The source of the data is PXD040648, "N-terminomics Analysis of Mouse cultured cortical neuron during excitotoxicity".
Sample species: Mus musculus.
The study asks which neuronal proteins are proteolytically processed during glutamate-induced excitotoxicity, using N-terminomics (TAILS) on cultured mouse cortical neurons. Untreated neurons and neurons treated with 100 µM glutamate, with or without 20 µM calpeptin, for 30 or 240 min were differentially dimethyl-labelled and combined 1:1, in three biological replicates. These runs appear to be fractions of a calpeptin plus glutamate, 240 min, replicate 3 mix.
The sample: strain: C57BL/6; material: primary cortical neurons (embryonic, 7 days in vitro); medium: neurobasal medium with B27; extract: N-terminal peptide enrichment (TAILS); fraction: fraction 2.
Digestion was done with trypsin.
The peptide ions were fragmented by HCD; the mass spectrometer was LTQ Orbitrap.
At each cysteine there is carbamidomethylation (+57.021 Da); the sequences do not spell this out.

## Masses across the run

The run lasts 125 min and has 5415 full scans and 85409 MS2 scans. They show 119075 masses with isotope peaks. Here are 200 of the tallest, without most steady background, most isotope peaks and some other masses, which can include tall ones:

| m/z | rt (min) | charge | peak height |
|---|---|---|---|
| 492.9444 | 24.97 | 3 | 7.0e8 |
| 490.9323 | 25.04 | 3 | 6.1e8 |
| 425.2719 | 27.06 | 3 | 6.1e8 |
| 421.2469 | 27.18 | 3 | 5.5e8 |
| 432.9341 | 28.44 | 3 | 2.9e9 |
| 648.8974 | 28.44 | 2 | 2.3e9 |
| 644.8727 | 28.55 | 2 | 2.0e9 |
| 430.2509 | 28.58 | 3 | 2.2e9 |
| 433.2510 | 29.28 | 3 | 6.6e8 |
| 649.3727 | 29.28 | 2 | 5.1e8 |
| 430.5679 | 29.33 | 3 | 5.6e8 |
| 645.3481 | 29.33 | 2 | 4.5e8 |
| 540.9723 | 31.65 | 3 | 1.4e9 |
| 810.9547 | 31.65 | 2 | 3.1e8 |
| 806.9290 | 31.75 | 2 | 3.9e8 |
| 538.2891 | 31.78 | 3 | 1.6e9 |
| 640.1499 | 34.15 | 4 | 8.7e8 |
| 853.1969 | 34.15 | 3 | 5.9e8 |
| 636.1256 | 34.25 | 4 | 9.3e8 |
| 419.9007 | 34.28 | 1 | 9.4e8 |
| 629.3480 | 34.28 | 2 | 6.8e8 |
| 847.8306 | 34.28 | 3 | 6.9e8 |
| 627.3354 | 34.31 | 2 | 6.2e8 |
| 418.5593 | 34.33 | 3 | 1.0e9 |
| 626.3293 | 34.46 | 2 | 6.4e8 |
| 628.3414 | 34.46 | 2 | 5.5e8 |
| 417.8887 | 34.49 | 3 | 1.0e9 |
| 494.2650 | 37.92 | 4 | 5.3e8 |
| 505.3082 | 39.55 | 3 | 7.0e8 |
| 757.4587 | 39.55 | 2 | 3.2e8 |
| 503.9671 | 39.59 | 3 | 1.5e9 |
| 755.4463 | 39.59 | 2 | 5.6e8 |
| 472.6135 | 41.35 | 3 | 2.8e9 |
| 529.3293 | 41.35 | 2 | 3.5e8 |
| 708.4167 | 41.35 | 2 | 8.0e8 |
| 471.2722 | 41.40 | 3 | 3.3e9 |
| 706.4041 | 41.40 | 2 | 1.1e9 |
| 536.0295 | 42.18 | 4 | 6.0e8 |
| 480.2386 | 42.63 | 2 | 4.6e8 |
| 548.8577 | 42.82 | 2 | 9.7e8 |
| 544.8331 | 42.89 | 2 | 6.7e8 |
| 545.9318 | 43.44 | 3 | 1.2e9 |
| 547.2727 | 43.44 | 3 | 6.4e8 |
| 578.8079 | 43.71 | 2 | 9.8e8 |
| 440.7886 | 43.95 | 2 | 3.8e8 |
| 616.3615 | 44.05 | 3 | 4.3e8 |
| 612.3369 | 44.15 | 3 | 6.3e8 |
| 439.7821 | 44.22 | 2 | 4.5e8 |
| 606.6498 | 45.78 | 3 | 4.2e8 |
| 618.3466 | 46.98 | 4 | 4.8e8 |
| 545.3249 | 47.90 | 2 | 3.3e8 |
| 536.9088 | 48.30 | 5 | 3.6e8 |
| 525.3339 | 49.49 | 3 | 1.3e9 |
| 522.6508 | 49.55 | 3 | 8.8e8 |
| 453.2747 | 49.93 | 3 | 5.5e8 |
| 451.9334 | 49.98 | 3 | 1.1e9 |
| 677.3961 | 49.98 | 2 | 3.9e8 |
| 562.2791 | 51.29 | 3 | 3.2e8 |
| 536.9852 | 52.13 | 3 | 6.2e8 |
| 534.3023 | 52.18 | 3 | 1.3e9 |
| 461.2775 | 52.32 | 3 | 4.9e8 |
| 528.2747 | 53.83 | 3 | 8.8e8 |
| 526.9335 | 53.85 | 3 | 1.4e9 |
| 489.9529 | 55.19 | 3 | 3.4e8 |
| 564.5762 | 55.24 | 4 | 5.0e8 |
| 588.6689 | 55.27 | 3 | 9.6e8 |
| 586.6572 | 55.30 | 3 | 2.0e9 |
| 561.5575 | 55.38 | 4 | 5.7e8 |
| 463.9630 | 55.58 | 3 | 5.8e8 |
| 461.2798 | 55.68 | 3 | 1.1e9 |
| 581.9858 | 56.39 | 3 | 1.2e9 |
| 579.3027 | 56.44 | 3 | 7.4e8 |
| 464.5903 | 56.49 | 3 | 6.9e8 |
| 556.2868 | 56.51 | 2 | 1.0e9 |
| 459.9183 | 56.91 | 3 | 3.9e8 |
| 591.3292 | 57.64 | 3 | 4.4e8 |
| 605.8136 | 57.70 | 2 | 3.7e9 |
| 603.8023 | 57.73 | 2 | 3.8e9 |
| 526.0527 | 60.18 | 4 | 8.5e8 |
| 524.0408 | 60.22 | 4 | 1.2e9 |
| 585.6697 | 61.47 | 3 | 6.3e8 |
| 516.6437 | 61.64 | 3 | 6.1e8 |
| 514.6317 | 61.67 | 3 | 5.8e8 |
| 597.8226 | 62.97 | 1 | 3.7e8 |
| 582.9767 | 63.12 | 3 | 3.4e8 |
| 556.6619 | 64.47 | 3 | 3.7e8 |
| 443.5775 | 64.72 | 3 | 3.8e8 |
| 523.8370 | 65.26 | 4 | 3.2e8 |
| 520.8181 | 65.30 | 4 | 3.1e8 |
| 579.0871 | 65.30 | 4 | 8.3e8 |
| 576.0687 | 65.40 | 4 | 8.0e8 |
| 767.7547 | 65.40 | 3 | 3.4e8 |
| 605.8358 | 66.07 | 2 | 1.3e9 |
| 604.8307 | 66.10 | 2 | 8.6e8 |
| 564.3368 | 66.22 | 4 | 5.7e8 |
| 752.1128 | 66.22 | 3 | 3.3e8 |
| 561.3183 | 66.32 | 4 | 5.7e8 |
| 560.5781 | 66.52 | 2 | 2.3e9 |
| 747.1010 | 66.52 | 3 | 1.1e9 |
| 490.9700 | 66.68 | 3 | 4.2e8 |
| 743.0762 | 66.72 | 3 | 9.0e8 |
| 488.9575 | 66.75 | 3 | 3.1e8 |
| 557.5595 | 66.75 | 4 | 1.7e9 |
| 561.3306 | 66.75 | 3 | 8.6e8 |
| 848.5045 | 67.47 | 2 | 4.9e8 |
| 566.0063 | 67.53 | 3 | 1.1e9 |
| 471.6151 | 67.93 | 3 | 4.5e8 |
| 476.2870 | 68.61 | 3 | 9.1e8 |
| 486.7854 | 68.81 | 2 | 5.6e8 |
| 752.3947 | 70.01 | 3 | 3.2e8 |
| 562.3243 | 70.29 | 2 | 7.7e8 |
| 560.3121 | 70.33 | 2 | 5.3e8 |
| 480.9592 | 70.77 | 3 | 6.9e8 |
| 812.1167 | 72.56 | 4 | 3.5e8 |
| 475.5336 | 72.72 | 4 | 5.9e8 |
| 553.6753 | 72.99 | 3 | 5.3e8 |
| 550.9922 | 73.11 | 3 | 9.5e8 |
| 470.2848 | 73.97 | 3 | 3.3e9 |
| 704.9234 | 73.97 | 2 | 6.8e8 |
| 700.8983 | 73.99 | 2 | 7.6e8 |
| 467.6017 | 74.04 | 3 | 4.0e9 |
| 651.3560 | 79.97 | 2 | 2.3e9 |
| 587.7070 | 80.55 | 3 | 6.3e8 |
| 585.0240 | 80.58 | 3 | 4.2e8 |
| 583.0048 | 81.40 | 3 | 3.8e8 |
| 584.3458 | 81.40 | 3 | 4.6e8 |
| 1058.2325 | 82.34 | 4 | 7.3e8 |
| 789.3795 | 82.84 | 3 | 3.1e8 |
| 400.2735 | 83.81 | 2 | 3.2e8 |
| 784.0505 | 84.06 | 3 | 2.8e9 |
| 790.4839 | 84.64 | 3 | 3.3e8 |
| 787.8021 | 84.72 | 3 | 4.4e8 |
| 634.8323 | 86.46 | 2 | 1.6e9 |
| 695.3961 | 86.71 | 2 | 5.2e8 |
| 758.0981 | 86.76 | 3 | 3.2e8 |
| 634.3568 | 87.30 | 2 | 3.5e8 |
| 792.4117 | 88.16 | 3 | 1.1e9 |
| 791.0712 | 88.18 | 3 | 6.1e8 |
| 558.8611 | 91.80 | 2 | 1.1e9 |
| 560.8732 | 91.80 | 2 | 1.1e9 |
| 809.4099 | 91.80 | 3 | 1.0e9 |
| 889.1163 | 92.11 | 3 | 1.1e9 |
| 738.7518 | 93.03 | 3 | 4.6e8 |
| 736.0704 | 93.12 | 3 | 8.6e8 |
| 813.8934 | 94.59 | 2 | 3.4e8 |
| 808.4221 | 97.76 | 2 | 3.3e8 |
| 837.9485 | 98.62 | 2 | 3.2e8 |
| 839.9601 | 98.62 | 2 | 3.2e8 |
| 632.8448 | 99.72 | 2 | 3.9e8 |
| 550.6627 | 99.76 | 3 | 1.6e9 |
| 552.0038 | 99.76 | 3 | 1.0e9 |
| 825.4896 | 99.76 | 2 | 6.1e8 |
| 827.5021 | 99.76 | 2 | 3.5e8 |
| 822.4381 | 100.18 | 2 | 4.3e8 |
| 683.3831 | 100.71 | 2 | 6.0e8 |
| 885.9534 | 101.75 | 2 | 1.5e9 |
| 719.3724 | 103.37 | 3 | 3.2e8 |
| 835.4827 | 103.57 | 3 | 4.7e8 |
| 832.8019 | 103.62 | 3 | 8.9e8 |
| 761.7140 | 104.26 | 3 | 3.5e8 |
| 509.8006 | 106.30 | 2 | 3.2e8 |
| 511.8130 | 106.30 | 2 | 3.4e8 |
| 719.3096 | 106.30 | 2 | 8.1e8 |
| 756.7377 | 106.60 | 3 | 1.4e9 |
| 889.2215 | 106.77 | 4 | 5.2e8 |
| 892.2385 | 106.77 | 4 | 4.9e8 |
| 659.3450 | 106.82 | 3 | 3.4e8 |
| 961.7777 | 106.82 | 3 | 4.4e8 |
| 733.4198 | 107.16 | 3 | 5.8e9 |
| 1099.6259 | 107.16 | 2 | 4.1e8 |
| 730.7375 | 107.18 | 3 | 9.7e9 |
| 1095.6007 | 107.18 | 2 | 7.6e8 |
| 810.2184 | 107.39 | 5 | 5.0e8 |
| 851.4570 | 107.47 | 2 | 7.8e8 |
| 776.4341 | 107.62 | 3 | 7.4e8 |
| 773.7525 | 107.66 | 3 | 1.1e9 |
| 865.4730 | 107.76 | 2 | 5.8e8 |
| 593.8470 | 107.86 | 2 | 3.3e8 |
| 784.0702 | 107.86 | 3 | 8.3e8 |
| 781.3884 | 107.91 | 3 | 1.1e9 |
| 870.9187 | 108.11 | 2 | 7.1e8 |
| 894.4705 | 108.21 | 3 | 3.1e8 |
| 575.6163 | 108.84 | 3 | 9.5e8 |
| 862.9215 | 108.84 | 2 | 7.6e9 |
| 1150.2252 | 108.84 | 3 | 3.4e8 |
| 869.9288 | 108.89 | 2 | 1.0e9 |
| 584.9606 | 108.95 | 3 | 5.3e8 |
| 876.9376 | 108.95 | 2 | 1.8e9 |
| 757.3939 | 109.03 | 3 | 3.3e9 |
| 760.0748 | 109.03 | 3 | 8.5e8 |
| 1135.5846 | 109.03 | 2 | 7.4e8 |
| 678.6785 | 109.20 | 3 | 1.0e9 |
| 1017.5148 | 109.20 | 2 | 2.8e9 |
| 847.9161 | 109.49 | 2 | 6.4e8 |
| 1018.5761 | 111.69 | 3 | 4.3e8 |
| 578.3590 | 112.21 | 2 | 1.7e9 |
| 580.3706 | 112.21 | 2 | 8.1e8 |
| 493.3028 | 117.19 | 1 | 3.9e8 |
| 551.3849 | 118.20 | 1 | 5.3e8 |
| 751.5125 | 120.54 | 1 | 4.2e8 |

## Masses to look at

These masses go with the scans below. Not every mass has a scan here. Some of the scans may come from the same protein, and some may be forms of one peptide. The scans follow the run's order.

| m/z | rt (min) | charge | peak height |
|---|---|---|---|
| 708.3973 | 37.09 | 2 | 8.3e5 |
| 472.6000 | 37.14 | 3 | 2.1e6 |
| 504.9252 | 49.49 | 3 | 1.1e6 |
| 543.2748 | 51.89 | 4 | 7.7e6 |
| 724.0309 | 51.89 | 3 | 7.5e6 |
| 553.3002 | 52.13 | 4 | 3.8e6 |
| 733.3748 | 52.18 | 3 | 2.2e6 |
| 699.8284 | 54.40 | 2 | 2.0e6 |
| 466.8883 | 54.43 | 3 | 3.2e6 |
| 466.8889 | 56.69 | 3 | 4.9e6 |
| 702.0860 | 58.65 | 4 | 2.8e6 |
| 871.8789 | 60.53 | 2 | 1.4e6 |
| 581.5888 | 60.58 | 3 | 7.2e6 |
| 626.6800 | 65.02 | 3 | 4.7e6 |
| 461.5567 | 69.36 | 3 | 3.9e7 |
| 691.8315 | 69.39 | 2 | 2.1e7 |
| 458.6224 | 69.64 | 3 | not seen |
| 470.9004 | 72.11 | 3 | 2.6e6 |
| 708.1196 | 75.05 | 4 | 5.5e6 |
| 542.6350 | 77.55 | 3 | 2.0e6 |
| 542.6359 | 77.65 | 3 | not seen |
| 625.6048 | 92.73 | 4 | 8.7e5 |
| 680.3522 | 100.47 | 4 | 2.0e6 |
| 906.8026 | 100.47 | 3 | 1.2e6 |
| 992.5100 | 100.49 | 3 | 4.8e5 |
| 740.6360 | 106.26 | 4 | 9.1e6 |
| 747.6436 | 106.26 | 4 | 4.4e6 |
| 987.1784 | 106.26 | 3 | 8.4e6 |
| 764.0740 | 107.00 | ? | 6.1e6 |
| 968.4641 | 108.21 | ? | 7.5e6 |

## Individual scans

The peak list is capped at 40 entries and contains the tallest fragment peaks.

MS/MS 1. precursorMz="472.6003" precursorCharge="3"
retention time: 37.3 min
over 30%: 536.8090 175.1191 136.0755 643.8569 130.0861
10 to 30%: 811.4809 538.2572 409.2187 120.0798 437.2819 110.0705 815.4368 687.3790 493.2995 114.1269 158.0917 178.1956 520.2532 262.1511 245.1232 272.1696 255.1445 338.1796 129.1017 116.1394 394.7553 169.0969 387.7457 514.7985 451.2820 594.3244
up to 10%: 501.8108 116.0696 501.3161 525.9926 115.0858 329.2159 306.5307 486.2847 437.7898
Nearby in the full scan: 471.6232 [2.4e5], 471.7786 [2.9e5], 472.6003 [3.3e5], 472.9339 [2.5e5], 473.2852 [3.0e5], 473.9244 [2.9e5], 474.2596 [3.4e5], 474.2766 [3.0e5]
Ion assignments: y1 (175.1191) | y6 (687.3790) | y7 (815.4368) | y8^2+ (486.2847) | y9^2+ (536.8090) | y10^2+ (594.3244) | y11^2+ (643.8569) | b1 (130.0861) | y1-NH3 (158.0917)
Sequences that fit:
  (+28.03)-TVDTK(+28.03)QAQELAR [0.90]
From: Isoform 2B of GTPase KRas (Kras, P32883-2) (or a close relative)

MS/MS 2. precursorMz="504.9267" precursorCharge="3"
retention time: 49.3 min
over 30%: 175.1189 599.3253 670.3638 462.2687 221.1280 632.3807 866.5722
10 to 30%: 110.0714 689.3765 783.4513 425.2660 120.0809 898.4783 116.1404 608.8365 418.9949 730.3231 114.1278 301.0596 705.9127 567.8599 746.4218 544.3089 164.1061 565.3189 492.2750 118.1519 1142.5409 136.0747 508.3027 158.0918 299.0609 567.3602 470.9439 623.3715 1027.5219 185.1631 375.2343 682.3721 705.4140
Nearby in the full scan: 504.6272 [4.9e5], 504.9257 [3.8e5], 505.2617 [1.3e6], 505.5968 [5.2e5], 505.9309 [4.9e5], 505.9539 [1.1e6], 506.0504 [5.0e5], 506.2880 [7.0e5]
Ion assignments: y1 (175.1189) | y3 (375.2343) | y4 (462.2687) | y5 (599.3253) | y6 (670.3638) | y7 (783.4513) | y8 (898.4783) | y9 (1027.5219) | y10 (1142.5409) | b7 (730.3231) | y1-NH3 (158.0918) | a2 (185.1631) | H immonium (110.0714)
Sequences that fit:
  (+28.03)-AIGTDEDLAHSSIR [0.90]
From: Cysteine desulfurase (Nfs1, Q9Z1J3)

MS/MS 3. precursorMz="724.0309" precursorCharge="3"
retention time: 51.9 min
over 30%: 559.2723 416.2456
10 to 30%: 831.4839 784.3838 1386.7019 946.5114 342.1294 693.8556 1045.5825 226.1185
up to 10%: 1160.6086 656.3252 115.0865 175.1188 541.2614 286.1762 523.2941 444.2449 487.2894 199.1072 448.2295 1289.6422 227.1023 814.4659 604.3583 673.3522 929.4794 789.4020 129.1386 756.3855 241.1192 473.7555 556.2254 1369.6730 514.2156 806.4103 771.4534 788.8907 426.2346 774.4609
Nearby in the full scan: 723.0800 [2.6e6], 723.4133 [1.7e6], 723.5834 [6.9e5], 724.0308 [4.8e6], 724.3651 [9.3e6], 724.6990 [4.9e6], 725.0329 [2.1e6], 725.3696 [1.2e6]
Ion assignments: y1 (175.1188) | y3 (448.2295) | y4 (604.3583) | y6 (774.4609) | y7 (831.4839) | y7^2+ (416.2456) | y8 (946.5114) | y8^2+ (473.7555) | y9 (1045.5825) | y9^2+ (523.2941) | y10 (1160.6086) | y11 (1289.6422) | y12 (1386.7019) | y12^2+ (693.8556) | y14^2+ (806.4103) | b2 (286.1762) | b4 (444.2449) | b5 (559.2723) | b6 (656.3252) | b7 (784.3838) | y8-NH3 (929.4794) | y12-NH3 (1369.6730) | b4-H2O (426.2346) | b5-H2O (541.2614) | a1 (129.1386) | a7 (756.3855) | PE-CO internal (199.1072) | PQ internal (226.1185) | PE internal (227.1023) | PED internal (342.1294) | PEDVD internal (556.2254)
Sequences that fit:
  (+28.03)-KEASDPQPEDVDGGLK(+28.03)SWR [0.45]
  K(+28.03)EASDPQPEDVDGGLK(+28.03)SWR [0.40]
Same sequence; the site is what is uncertain.
From: F-actin-capping protein subunit alpha-1 (Capza1, P47753)

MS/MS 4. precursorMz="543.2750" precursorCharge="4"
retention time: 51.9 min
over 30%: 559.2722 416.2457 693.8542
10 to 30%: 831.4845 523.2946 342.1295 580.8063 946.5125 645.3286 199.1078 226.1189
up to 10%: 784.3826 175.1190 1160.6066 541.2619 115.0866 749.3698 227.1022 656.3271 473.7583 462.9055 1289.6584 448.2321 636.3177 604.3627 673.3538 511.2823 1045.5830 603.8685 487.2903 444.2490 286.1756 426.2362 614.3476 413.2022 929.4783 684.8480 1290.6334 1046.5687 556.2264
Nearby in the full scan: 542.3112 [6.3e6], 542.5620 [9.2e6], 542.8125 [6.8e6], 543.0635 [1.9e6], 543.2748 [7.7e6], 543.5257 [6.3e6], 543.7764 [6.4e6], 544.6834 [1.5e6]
Ion assignments: y1 (175.1190) | y3 (448.2321) | y4 (604.3627) | y7 (831.4845) | y7^2+ (416.2457) | y8 (946.5125) | y8^2+ (473.7583) | y9 (1045.5830) | y9^2+ (523.2946) | y10 (1160.6066) | y10^2+ (580.8063) | y11 (1289.6584) | y11^2+ (645.3286) | y12^2+ (693.8542) | y12^3+ (462.9055) | b2 (286.1756) | b4 (444.2490) | b5 (559.2722) | b6 (656.3271) | b7 (784.3826) | y8-NH3 (929.4783) | y11-H2O^2+ (636.3177) | y12-H2O^2+ (684.8480) | y13-NH3^2+ (749.3698) | b4-H2O (426.2362) | b5-H2O (541.2619) | PE-CO internal (199.1078) | PQ internal (226.1189) | PE internal (227.1022) | PED internal (342.1295) | PEDVD internal (556.2264)
Sequences that fit:
  K(+28.03)EASDPQPEDVDGGLK(+28.03)SWR [0.70]
  (+28.03)-KEASDPQPEDVDGGLK(+28.03)SWR [0.20]
Same sequence; the site is what is uncertain.
From: F-actin-capping protein subunit alpha-1 (Capza1, P47753)

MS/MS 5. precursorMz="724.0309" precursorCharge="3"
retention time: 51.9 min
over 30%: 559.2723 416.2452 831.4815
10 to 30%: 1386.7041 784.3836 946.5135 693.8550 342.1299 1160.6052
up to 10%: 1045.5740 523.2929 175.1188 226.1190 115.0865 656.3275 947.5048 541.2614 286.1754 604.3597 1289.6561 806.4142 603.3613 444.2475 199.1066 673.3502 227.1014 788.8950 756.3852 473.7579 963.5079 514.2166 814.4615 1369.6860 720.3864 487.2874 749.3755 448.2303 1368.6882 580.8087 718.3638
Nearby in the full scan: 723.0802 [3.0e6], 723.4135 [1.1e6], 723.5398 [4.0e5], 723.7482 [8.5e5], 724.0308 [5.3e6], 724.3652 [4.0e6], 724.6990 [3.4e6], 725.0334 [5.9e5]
Ion assignments: y1 (175.1188) | y3 (448.2303) | y4 (604.3597) | y7 (831.4815) | y7^2+ (416.2452) | y8 (946.5135) | y8^2+ (473.7579) | y9 (1045.5740) | y9^2+ (523.2929) | y10 (1160.6052) | y10^2+ (580.8087) | y11 (1289.6561) | y12 (1386.7041) | y12^2+ (693.8550) | y14^2+ (806.4142) | b2 (286.1754) | b4 (444.2475) | b5 (559.2723) | b6 (656.3275) | b7 (784.3836) | y7-NH3 (814.4615) | y12-H2O (1368.6882) | y12-NH3 (1369.6860) | y13-NH3^2+ (749.3755) | b5-H2O (541.2614) | a7 (756.3852) | p-NH3^3+ (718.3638) | PE-CO internal (199.1066) | PQ internal (226.1190) | PE internal (227.1014) | PED internal (342.1299)
Sequences that fit:
  K(+28.03)EASDPQPEDVDGGLK(+28.03)SWR [0.60]
  (+28.03)-KEASDPQPEDVDGGLK(+28.03)SWR [0.30]
Same sequence; the site is what is uncertain.
From: F-actin-capping protein subunit alpha-1 (Capza1, P47753)

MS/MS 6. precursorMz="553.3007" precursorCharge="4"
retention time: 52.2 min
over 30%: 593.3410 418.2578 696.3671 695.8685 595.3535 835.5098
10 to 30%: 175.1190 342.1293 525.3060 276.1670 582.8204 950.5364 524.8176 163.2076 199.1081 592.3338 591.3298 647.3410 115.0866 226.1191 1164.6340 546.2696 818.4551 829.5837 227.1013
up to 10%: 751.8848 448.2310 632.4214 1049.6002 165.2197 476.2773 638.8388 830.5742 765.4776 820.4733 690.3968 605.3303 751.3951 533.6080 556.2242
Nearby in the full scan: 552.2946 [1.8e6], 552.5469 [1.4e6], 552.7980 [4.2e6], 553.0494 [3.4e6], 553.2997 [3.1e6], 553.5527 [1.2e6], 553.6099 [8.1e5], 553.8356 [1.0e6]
Ion assignments: y1 (175.1190) | y3 (448.2310) | y7 (835.5098) | y7^2+ (418.2578) | y8 (950.5364) | y9 (1049.6002) | y9^2+ (525.3060) | y10 (1164.6340) | y10^2+ (582.8204) | y11^2+ (647.3410) | y12^2+ (695.8685) | b5 (595.3535) | b7 (820.4733) | a1 (165.2197) | PE-CO internal (199.1081) | PQ internal (226.1191) | PE internal (227.1013) | PED internal (342.1293) | PEDVD internal (556.2242) | y12^2+ isotope (696.3671)
Sequences that fit:
  (+32.06)-K(+32.06)EASDPQPEDVDGGLK(+32.06)SWR [0.90]
From: F-actin-capping protein subunit alpha-1 (Capza1, P47753)

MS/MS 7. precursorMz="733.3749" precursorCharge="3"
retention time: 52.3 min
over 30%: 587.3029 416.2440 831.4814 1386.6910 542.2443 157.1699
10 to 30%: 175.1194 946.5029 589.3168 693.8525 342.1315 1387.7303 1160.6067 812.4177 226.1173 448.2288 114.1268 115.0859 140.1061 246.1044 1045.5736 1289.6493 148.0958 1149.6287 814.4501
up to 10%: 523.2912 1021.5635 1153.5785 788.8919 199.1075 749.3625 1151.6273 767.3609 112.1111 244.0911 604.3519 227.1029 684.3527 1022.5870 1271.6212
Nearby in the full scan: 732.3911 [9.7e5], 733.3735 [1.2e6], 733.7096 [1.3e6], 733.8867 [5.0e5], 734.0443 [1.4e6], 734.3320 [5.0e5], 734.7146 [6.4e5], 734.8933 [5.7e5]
Ion assignments: y1 (175.1194) | y3 (448.2288) | y4 (604.3519) | y7 (831.4814) | y7^2+ (416.2440) | y8 (946.5029) | y9 (1045.5736) | y9^2+ (523.2912) | y10 (1160.6067) | y11 (1289.6493) | y12 (1386.6910) | y12^2+ (693.8525) | b5 (587.3029) | b6 (684.3527) | b7 (812.4177) | y7-NH3 (814.4501) | y11-H2O (1271.6212) | y13-NH3^2+ (749.3625) | a1 (157.1699) | PE-CO internal (199.1075) | PQ internal (226.1173) | PE internal (227.1029)
Sequences that fit:
  (+28.03)-K(+28.03)EASDPQPEDVDGGLK(+28.03)SWR [0.90]
From: F-actin-capping protein subunit alpha-1 (Capza1, P47753)

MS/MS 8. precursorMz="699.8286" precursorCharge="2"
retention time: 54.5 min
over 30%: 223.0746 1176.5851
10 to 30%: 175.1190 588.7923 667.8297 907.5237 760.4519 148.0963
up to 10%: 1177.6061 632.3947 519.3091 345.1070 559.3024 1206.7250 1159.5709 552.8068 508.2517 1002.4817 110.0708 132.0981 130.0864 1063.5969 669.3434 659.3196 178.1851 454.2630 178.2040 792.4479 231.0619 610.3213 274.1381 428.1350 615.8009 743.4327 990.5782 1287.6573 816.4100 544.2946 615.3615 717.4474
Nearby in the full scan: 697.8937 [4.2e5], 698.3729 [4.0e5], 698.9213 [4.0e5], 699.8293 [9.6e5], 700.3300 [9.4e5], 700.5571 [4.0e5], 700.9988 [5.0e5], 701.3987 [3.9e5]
Ion assignments: y1 (175.1190) | y4 (519.3091) | y5 (632.3947) | y6 (760.4519) | y7 (907.5237) | y7^2+ (454.2630) | b2 (231.0619) | b3 (345.1070) | y5-NH3 (615.3615) | y6-NH3 (743.4327) | p-CH4SO^2+ (667.8297)
Sequences that fit:
  DDNM(+15.99)FQIGK(+28.03)MR [0.85]
From: Activated RNA polymerase II transcriptional coactivator p15 (Sub1, P11031)

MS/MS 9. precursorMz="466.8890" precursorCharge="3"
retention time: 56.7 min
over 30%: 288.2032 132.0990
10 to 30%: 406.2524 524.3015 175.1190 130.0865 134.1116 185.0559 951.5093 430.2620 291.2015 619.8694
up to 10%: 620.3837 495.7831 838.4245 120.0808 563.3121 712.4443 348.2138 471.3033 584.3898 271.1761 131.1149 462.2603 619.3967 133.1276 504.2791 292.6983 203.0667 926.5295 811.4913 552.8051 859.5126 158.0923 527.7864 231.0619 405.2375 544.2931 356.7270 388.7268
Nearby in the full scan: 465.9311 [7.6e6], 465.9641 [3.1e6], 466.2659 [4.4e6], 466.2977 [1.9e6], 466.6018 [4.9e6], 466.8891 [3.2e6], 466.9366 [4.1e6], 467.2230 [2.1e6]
Ion assignments: y1 (175.1190) | y6^2+ (388.7268) | y7^2+ (462.2603) | y8^2+ (527.7864) | b2 (231.0619) | y1-NH3 (158.0923) | y4-CH4SO (471.3033) | y5-CH4SO (584.3898) | y6-CH4SO (712.4443) | y6-CH4SO^2+ (356.7270) | y7-CH4SO (859.5126) | y7-CH4SO^2+ (430.2620) | y8-CH4SO^2+ (495.7831) | a2 (203.0667) | F immonium (120.0808)
Sequences that fit:
  DDNMFQIGK(+28.03)M(+15.99)R [0.35]
From: Activated RNA polymerase II transcriptional coactivator p15 (Sub1, P11031), if the peptide is right

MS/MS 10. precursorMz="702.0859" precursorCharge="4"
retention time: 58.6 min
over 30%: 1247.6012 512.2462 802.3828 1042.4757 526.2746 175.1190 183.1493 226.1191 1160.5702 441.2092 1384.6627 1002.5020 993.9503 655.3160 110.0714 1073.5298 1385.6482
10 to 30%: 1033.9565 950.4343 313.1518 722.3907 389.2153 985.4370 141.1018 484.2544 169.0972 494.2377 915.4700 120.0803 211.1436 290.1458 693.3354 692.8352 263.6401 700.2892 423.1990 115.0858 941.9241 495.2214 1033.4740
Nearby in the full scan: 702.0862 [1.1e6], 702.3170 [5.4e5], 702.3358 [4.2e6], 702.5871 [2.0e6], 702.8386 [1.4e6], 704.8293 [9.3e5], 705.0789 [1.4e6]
Ion assignments: y1 (175.1190) | y2 (290.1458) | y3 (389.2153) | y4 (526.2746) | y4^2+ (263.6401) | y5 (655.3160) | y6 (802.3828) | y7 (915.4700) | y8 (1002.5020) | y9 (1073.5298) | y10 (1160.5702) | y11 (1247.6012) | y12 (1384.6627) | y12^2+ (692.8352) | y17^2+ (950.4343) | y18^2+ (993.9503) | y19^2+ (1042.4757) | b2 (169.0972) | b5 (441.2092) | b6 (512.2462) | b8 (722.3907) | y17-NH3^2+ (941.9241) | y18-NH3^2+ (985.4370) | y19-H2O^2+ (1033.4740) | y19-NH3^2+ (1033.9565) | b5-H2O (423.1990) | b6-H2O (494.2377) | b6-NH3 (495.2214) | a2 (141.1018) | a6 (484.2544) | PL-CO internal (183.1493) | PL internal (211.1436) | PQ internal (226.1191) | PQS internal (313.1518) | H immonium (110.0714) | F immonium (120.0803) | y12^2+ isotope (693.3354)
Sequences that fit:
  APQSGAPLPSSGNEQHSSASIFEHVDR [0.98]
From: UPF0606 protein KIAA1549 (Kiaa1549, Q68FD9)

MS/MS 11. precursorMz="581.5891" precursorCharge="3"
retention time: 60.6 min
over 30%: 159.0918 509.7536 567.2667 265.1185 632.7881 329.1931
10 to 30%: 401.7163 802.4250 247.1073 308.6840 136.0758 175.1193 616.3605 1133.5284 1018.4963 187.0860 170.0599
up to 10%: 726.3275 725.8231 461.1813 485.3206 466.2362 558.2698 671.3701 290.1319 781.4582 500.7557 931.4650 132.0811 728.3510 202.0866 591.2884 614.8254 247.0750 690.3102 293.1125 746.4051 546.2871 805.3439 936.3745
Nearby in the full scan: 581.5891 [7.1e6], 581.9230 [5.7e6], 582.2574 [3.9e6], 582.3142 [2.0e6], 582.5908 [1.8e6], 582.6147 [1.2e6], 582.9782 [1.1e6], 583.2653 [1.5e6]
Ion assignments: y1 (175.1193) | y3 (329.1931) | y4 (485.3206) | y5 (616.3605) | y5^2+ (308.6840) | y7 (802.4250) | y7^2+ (401.7163) | y8 (931.4650) | y8^2+ (466.2362) | y9 (1018.4963) | y9^2+ (509.7536) | y10 (1133.5284) | y10^2+ (567.2667) | y11^2+ (632.7881) | y12^2+ (725.8231) | b2 (293.1125) | b3-H2O (461.1813) | a2 (265.1185) | MD internal (247.0750) | Y immonium (136.0758) | W immonium (159.0918) | y12^2+ isotope (726.3275)
Sequences that fit:
  EYWMDSEGEMK(+28.03)PGR [0.90]
From: Activated RNA polymerase II transcriptional coactivator p15 (Sub1, P11031)

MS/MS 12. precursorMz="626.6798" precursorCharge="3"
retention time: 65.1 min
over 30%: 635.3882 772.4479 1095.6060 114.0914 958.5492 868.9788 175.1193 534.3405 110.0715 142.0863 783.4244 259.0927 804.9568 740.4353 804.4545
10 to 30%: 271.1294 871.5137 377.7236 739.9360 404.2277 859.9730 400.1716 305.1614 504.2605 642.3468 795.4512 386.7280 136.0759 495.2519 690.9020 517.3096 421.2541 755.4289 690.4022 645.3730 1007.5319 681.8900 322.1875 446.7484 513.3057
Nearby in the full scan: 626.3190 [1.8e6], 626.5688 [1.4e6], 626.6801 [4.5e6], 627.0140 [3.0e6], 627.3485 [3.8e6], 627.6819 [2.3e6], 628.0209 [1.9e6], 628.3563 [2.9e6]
Ion assignments: y1 (175.1193) | y2 (322.1875) | y3 (421.2541) | y4 (534.3405) | y5 (635.3882) | y6 (772.4479) | y6^2+ (386.7280) | y7 (871.5137) | y8 (958.5492) | y9 (1095.6060) | b6 (783.4244) | b8^2+ (504.2605) | y2-NH3 (305.1614) | y3-NH3 (404.2277) | y4-NH3 (517.3096) | y6-H2O^2+ (377.7236) | b8-H2O^2+ (495.2519) | a6 (755.4289) | EE internal (259.0927) | H immonium (110.0715)
Sequences that fit:
  VEEVQK(+70.04)HSVHTLVFR [0.70]
From: Pleiotropic regulator 1 (Plrg1, Q922V4), if the peptide is right

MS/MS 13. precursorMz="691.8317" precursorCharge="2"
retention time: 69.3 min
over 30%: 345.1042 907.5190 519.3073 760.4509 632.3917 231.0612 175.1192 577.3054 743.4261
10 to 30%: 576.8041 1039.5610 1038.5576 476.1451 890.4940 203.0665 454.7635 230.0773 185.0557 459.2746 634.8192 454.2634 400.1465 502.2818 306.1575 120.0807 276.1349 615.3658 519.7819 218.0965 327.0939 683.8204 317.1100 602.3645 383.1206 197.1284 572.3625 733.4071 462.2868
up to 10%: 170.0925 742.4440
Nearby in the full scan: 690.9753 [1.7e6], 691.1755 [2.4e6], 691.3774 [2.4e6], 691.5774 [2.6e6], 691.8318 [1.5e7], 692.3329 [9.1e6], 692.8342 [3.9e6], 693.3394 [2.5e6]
Compared with scan 8, this peptide measures about 15.99 Da lighter. Shared peaks include scan 8's b2, b3, y1, y4, y5, y6, y7 and y7^2+.
Ion assignments: y1 (175.1192) | y2 (306.1575) | y3 (462.2868) | y4 (519.3073) | y5 (632.3917) | y6 (760.4509) | y7 (907.5190) | y7^2+ (454.2634) | y8 (1038.5576) | y8^2+ (519.7819) | y9^2+ (576.8041) | b2 (231.0612) | b3 (345.1042) | b4 (476.1451) | y4-NH3 (502.2818) | y5-NH3 (615.3658) | y6-NH3 (743.4261) | y7-NH3 (890.4940) | b3-H2O (327.0939) | a2 (203.0665) | a3 (317.1100) | DN internal (230.0773) | FQ internal (276.1349) | F immonium (120.0807) | y7^2+ isotope (454.7635) | y8 isotope (1039.5610)
Sequences that fit:
  DDNMFQIGK(+28.03)MR [0.90]
From: Activated RNA polymerase II transcriptional coactivator p15 (Sub1, P11031)

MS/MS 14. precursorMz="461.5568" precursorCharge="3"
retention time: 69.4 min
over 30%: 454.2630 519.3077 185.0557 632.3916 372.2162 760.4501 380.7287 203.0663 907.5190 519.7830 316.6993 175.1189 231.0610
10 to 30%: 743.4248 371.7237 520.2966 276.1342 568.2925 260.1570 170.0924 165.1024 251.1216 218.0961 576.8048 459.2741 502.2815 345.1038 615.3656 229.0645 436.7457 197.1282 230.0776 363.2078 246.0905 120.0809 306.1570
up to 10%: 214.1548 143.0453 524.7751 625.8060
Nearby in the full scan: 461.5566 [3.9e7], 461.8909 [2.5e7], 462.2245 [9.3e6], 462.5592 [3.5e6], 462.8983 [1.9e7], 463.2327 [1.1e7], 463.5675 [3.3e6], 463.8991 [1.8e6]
Same neutral mass as scan 13, in a different charge state and at about the same time. The peaks in common include scan 13's y2, y4, y5, y6, y7, y7^2+, y8^2+ and y9^2+.
Ion assignments: y1 (175.1189) | y2 (306.1570) | y4 (519.3077) | y4^2+ (260.1570) | y5 (632.3916) | y5^2+ (316.6993) | y6 (760.4501) | y6^2+ (380.7287) | y7 (907.5190) | y7^2+ (454.2630) | y8^2+ (519.7830) | y9^2+ (576.8048) | b2 (231.0610) | b3 (345.1038) | y4-NH3 (502.2815) | y5-NH3 (615.3656) | y6-NH3 (743.4248) | y6-NH3^2+ (372.2162) | y9-NH3^2+ (568.2925) | y10-NH3^2+ (625.8060) | a2 (203.0663) | GK(+28.03) internal (214.1548) | NM-CO internal (218.0961) | DN internal (230.0776) | NM internal (246.0905) | FQ internal (276.1342) | F immonium (120.0809)
Sequences that fit:
  DDNMFQIGK(+28.03)MR [0.85]
From: Activated RNA polymerase II transcriptional coactivator p15 (Sub1, P11031)

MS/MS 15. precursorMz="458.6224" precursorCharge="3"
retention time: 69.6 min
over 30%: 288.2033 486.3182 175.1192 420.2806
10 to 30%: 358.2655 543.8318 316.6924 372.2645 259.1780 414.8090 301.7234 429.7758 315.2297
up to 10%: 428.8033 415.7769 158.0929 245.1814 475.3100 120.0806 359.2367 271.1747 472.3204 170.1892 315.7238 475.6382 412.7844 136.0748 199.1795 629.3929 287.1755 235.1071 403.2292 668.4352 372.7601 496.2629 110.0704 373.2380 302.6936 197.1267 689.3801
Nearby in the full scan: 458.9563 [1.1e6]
Ion assignments: y1 (175.1192) | y2 (288.2033) | y3 (403.2292) | y5 (629.3929) | y10^3+ (420.2806) | b5^2+ (316.6924) | b6^2+ (373.2380) | b7^2+ (429.7758) | b8^2+ (486.3182) | b9^2+ (543.8318) | y1-NH3 (158.0929) | y2-NH3 (271.1747) | a2 (235.1071) | F immonium (120.0806)
Sequences that fit:
  DFK(+28.03)GK(+28.03)ILIDIR [0.85]
From: Activated RNA polymerase II transcriptional coactivator p15 (Sub1, P11031)

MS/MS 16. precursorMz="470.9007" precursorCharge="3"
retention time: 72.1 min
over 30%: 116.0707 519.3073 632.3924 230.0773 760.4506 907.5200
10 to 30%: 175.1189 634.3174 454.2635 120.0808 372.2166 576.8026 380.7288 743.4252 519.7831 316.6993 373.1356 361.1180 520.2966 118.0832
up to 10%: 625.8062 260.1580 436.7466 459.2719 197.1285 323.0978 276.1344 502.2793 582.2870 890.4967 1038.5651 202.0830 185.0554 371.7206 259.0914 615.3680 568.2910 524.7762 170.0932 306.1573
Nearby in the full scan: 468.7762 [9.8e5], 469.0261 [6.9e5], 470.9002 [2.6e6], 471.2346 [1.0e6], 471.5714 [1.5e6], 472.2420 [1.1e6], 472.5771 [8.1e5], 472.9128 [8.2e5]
Relative to scan 13, this peptide measures about 28.03 Da heavier. The peaks in common include that scan's y4, y5, y6, y7, y7^2+, y8, y8^2+ and y9^2+. Shifted by that mass: that scan's b2 to 259.0914, b3 to 373.1356.
Ion assignments: y1 (175.1189) | y2 (306.1573) | y4 (519.3073) | y4^2+ (260.1580) | y5 (632.3924) | y5^2+ (316.6993) | y6 (760.4506) | y6^2+ (380.7288) | y7 (907.5200) | y7^2+ (454.2635) | y8 (1038.5651) | y8^2+ (519.7831) | y9^2+ (576.8026) | y10^2+ (634.3174) | b2 (259.0914) | b3 (373.1356) | y4-NH3 (502.2793) | y5-NH3 (615.3680) | y6-NH3 (743.4252) | y6-NH3^2+ (372.2166) | y7-NH3 (890.4967) | y9-NH3^2+ (568.2910) | y10-NH3^2+ (625.8062) | a1 (116.0707) | DN-CO internal (202.0830) | DN internal (230.0773) | FQ internal (276.1344) | DNM internal (361.1180) | F immonium (120.0808)
Sequences that fit:
  (+28.03)-DDNMFQIGK(+28.03)MR [0.90]
From: Activated RNA polymerase II transcriptional coactivator p15 (Sub1, P11031)

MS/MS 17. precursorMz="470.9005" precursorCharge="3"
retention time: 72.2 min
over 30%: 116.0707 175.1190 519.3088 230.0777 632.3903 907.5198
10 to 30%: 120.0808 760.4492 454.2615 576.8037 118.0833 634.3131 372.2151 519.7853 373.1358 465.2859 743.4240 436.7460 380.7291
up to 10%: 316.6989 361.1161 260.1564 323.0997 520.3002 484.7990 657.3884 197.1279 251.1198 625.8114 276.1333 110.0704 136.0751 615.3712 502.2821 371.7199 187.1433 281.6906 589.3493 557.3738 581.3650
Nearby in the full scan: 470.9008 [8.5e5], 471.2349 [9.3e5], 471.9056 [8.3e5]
Same precursor as scan 16 and at about the same time. The peaks in common include scan 16's y5^2+, y6, y6^2+, y7, y7^2+, y8^2+, y9^2+ and y10^2+.
Ion assignments: y1 (175.1190) | y4 (519.3088) | y4^2+ (260.1564) | y5 (632.3903) | y5^2+ (316.6989) | y6 (760.4492) | y6^2+ (380.7291) | y7 (907.5198) | y7^2+ (454.2615) | y8^2+ (519.7853) | y9^2+ (576.8037) | y10^2+ (634.3131) | b3 (373.1358) | y4-NH3 (502.2821) | y5-NH3 (615.3712) | y6-NH3 (743.4240) | y6-NH3^2+ (372.2151) | y10-NH3^2+ (625.8114) | a1 (116.0707) | DN internal (230.0777) | FQ internal (276.1333) | DNM internal (361.1161) | F immonium (120.0808)
Sequences that fit:
  (+28.03)-DDNMFQIGK(+28.03)MR [0.90]
From: Activated RNA polymerase II transcriptional coactivator p15 (Sub1, P11031)

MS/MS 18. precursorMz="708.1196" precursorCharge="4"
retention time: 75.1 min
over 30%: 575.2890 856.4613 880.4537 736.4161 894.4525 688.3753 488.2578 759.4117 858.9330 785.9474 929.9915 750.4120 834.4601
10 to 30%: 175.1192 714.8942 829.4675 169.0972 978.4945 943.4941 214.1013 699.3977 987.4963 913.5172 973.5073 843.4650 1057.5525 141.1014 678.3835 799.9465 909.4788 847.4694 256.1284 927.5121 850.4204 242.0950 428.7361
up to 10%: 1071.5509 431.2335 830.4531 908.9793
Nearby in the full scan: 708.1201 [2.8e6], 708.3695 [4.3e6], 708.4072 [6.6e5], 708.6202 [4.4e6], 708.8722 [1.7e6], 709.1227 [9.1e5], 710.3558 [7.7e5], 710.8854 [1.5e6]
Ion assignments: y1 (175.1192) | y4 (431.2335) | y5 (488.2578) | y6 (575.2890) | y7 (688.3753) | y8 (759.4117) | y9 (856.4613) | y9^2+ (428.7361) | y10 (943.4941) | b17^2+ (858.9330) | b18^2+ (894.4525) | b20^2+ (987.4963) | b22^2+ (1071.5509) | b17-NH3^2+ (850.4204) | b20-H2O^2+ (978.4945) | PA-CO internal (141.1014) | PA internal (169.0972) | PSA internal (256.1284)
Sequences that fit:
  (+42.01)-MDPSAALHRRPAGGSLGAVSPALSGGQAR [0.90]
From: Ras-related protein Rab-12 (Rab12, P35283)

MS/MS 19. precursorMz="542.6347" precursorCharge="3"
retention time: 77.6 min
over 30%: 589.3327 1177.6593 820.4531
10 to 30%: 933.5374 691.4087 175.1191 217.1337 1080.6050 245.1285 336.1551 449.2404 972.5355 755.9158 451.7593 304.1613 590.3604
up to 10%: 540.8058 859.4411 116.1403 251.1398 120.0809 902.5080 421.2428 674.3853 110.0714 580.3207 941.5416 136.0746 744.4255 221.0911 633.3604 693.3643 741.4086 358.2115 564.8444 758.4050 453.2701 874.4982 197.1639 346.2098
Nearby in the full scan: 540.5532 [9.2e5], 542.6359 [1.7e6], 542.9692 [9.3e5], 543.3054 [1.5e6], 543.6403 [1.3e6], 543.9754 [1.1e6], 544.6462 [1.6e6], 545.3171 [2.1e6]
Ion assignments: y1 (175.1191) | y5 (590.3604) | y6 (691.4087) | y6^2+ (346.2098) | y7 (820.4531) | y8 (933.5374) | y9 (1080.6050) | y9^2+ (540.8058) | y10 (1177.6593) | y10^2+ (589.3327) | y12^2+ (674.3853) | y13^2+ (755.9158) | b3 (336.1551) | b4 (449.2404) | b6 (693.3643) | a2 (251.1398) | a4 (421.2428) | PF-CO internal (217.1337) | YG internal (221.0911) | PF internal (245.1285) | IPF internal (358.2115) | F immonium (120.0809) | Y immonium (136.0746)
Sequences that fit:
  (+28.03)-SYGIPFIETSAK(+28.03)TR [0.90]
From: Isoform 2B of GTPase KRas (Kras, P32883-2) (or a close relative)

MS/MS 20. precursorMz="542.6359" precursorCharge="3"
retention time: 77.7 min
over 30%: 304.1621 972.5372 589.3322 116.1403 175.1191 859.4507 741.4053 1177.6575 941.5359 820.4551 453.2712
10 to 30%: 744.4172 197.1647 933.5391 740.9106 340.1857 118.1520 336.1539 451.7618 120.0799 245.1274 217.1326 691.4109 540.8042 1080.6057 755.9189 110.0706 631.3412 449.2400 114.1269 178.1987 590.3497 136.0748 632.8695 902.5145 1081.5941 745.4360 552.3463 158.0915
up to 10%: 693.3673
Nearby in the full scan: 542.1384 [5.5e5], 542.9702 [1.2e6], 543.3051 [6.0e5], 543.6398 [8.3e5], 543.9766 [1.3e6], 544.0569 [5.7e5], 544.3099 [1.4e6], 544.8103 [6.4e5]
The same precursor as scan 19 and at about the same time. Shared peaks include scan 19's y6, y7, y8, y9, y9^2+, y10, y10^2+ and y13^2+.
Ion assignments: y1 (175.1191) | y6 (691.4109) | y7 (820.4551) | y8 (933.5391) | y9 (1080.6057) | y9^2+ (540.8042) | y10 (1177.6575) | y10^2+ (589.3322) | y13^2+ (755.9189) | b3 (336.1539) | b4 (449.2400) | b6 (693.3673) | y1-NH3 (158.0915) | F immonium (120.0799) | Y immonium (136.0748)
Sequences that fit:
  (+28.03)-SYGIPFIETSAK(+28.03)TR [0.90]
From: Isoform 2B of GTPase KRas (Kras, P32883-2) (or a close relative)

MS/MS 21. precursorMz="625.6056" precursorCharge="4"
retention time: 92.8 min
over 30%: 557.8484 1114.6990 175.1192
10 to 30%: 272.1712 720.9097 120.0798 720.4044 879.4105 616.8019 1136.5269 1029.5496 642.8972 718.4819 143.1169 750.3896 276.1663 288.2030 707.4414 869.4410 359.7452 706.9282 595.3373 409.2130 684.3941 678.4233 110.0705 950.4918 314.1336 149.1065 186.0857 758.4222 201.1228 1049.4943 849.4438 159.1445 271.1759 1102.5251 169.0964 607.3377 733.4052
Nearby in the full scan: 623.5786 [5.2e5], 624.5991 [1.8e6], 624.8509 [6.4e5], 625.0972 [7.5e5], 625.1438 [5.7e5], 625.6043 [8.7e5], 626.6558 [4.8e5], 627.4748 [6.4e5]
Ion assignments: y1 (175.1192) | y6 (718.4819) | y6^2+ (359.7452) | y10 (1114.6990) | y10^2+ (557.8484) | y12^2+ (642.8972) | y13^2+ (678.4233) | y14^2+ (706.9282) | GAG internal (186.0857) | PES internal (314.1336)
Sequences that fit:
  (+32.06)-GVPESLASGEGAGAGLPALDLAK(+32.06)AQR [0.40]
From: Putative hydrolase DDAH2 (Ddah2, Q99LD8), if the peptide is right

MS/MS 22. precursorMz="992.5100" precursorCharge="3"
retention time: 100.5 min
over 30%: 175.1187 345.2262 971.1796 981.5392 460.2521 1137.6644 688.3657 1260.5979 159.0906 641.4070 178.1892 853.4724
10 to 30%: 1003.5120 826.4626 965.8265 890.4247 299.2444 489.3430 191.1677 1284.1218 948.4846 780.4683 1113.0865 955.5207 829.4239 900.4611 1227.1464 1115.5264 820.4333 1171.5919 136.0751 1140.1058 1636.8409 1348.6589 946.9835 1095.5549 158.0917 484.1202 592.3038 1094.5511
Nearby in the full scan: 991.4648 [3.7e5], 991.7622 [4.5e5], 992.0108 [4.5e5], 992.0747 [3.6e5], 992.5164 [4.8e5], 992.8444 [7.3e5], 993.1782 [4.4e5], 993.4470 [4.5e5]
Ion assignments: y1 (175.1187) | y3 (345.2262) | y4 (460.2521) | y6 (688.3657) | y8 (890.4247) | y9 (1003.5120) | y11 (1260.5979) | y18^2+ (1094.5511) | b6 (641.4070) | y1-NH3 (158.0917) | y14-H2O^2+ (820.4333) | b8-NH3 (900.4611) | b9-CH4SO (981.5392) | a3 (299.2444) | p-CH4SO^3+ (971.1796) | W immonium (159.0906)
Sequences that fit:
  (+28.03)-KGISLNM(+15.99)EQWSQLK(+28.03)EQISDIDDAVR [0.30]
  K(+28.03)GISLNM(+15.99)EQWSQLK(+28.03)EQISDIDDAVR [0.05]
Same sequence; the site is what is uncertain.
From: Activated RNA polymerase II transcriptional coactivator p15 (Sub1, P11031), if the peptide is right

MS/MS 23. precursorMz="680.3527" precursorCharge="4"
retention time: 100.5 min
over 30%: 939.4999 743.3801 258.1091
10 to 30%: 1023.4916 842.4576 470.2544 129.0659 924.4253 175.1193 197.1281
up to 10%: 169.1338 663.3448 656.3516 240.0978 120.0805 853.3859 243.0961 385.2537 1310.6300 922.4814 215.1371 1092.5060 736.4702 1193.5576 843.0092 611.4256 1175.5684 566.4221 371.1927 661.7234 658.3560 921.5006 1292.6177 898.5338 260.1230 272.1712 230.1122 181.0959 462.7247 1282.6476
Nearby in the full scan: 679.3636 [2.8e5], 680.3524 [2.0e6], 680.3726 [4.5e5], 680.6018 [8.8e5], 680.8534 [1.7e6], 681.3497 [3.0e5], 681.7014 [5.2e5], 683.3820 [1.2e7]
Ion assignments: y1 (175.1193) | y6 (656.3516) | y7 (743.3801) | y8 (842.4576) | y9 (939.4999) | b2 (129.0659) | b3 (258.1091) | b4 (371.1927) | b11 (1175.5684) | y9-H2O (921.5006) | y9-NH3 (922.4814) | b3-H2O (240.0978) | a3 (230.1122) | VP-CO internal (169.1338) | VP internal (197.1281) | F immonium (120.0805)
Sequences that fit:
  GAEIVADTFRDFAVSTVPVSGSSHLR [0.90]
From: Putative hydrolase DDAH2 (Ddah2, Q99LD8)

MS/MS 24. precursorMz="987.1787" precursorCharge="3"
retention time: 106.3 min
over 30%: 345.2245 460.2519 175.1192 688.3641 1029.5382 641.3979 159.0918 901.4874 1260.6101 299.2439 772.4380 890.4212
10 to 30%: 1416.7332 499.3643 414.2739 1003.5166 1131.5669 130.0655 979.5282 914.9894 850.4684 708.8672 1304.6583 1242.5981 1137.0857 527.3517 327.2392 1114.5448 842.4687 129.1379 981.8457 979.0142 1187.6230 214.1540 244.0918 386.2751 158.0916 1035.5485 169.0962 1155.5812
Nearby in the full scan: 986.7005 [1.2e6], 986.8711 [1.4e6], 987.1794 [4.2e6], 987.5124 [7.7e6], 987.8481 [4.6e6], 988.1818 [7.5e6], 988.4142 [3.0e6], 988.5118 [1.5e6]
Ion assignments: y1 (175.1192) | y3 (345.2245) | y4 (460.2519) | y6 (688.3641) | y8 (890.4212) | y9 (1003.5166) | y10 (1131.5669) | y11 (1260.6101) | y12 (1416.7332) | y12^2+ (708.8672) | b2 (214.1540) | b3 (327.2392) | b4 (414.2739) | b5 (527.3517) | b6 (641.3979) | b7 (772.4380) | b8 (901.4874) | b9 (1029.5382) | b14^2+ (850.4684) | b15^2+ (914.9894) | b16^2+ (979.0142) | b17^2+ (1035.5485) | y1-NH3 (158.0916) | y10-NH3 (1114.5448) | y11-H2O (1242.5981) | a1 (129.1379) | a3 (299.2439) | a4 (386.2751) | a5 (499.3643) | W immonium (159.0918)
Sequences that fit:
  (+28.03)-KGISLNMEQWSQLK(+28.03)EQISDIDDAVR [0.85]
From: Activated RNA polymerase II transcriptional coactivator p15 (Sub1, P11031)

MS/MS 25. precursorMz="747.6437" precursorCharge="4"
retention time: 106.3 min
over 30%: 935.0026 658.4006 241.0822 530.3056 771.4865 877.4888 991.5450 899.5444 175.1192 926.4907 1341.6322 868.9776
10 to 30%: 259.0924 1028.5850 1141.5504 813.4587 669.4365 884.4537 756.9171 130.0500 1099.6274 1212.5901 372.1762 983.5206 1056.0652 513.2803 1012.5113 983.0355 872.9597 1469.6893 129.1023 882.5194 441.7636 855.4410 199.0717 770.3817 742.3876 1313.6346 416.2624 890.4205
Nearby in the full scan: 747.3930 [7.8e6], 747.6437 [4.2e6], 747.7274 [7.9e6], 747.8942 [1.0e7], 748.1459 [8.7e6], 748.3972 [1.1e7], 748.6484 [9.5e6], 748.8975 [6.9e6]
Ion assignments: none made
Sequences that fit: none found

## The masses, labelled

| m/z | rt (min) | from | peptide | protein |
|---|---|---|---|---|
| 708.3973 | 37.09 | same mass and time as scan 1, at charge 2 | (+28.03)-TVDTK(+28.03)QAQELAR | Kras (or a close relative) |
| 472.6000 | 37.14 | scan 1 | (+28.03)-TVDTK(+28.03)QAQELAR | Kras (or a close relative) |
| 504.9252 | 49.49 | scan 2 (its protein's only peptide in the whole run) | (+28.03)-AIGTDEDLAHSSIR | Nfs1 (rests on one peptide) |
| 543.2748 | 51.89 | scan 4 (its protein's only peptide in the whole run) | K(+28.03)EASDPQPEDVDGGLK(+28.03)SWR (site uncertain) | Capza1 (rests on one peptide) |
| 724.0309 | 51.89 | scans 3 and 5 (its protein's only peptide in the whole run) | K(+28.03)EASDPQPEDVDGGLK(+28.03)SWR (site uncertain) | Capza1 (rests on one peptide) |
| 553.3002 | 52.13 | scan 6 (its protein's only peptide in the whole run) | (+32.06)-K(+32.06)EASDPQPEDVDGGLK(+32.06)SWR | Capza1 (rests on one peptide) |
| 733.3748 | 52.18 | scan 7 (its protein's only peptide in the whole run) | (+28.03)-K(+28.03)EASDPQPEDVDGGLK(+28.03)SWR | Capza1 (rests on one peptide) |
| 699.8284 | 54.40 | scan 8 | DDNM(+15.99)FQIGK(+28.03)MR | Sub1 |
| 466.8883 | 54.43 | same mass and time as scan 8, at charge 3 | DDNM(+15.99)FQIGK(+28.03)MR | Sub1 |
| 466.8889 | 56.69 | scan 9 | DDNMFQIGK(+28.03)M(+15.99)R (only a guess) | Sub1, if the peptide is right |
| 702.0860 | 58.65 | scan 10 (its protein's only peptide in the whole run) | APQSGAPLPSSGNEQHSSASIFEHVDR | Kiaa1549 (rests on one peptide) |
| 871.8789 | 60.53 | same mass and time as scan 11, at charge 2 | EYWMDSEGEMK(+28.03)PGR | Sub1 |
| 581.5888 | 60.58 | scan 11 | EYWMDSEGEMK(+28.03)PGR | Sub1 |
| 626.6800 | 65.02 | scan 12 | VEEVQK(+70.04)HSVHTLVFR (uncertain) | Plrg1, if the peptide is right |
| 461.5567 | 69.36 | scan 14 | DDNMFQIGK(+28.03)MR | Sub1 |
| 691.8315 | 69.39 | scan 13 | DDNMFQIGK(+28.03)MR | Sub1 |
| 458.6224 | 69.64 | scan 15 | DFK(+28.03)GK(+28.03)ILIDIR | Sub1 |
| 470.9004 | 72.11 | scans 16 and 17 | (+28.03)-DDNMFQIGK(+28.03)MR | Sub1 |
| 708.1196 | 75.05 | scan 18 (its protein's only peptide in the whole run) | (+42.01)-MDPSAALHRRPAGGSLGAVSPALSGGQAR | Rab12 (rests on one peptide) |
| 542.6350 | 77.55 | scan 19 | (+28.03)-SYGIPFIETSAK(+28.03)TR | Kras (or a close relative) |
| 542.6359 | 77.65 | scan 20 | (+28.03)-SYGIPFIETSAK(+28.03)TR | Kras (or a close relative) |
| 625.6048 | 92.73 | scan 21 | (+32.06)-GVPESLASGEGAGAGLPALDLAK(+32.06)AQR (only a guess) | Ddah2, if the peptide is right |
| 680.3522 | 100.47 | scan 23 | GAEIVADTFRDFAVSTVPVSGSSHLR | Ddah2 |
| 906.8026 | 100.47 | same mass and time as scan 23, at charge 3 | GAEIVADTFRDFAVSTVPVSGSSHLR | Ddah2 |
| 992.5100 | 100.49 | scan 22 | (+28.03)-KGISLNM(+15.99)EQWSQLK(+28.03)EQISDIDDAVR (only a guess) | Sub1, if the peptide is right |
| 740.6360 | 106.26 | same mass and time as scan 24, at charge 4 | (+28.03)-KGISLNMEQWSQLK(+28.03)EQISDIDDAVR | Sub1 |
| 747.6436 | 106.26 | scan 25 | unknown | - |
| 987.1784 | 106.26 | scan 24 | (+28.03)-KGISLNMEQWSQLK(+28.03)EQISDIDDAVR | Sub1 |
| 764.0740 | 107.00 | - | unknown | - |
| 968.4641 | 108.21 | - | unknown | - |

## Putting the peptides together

- Scans 1, 19 and 20: 2 peptides of Isoform 2B of GTPase KRas (Kras, P32883-2). These scans cover residues 124-149 of its 188 residues. Each could also come from a close relative.
- Scans 8, 11, 13, 14, 15, 16, 17 and 24: 4 peptides of Activated RNA polymerase II transcriptional coactivator p15 (Sub1, P11031). These scans cover residues 60-70 and 76-125 of its 127 residues. Scans 9 and 22 may belong here too.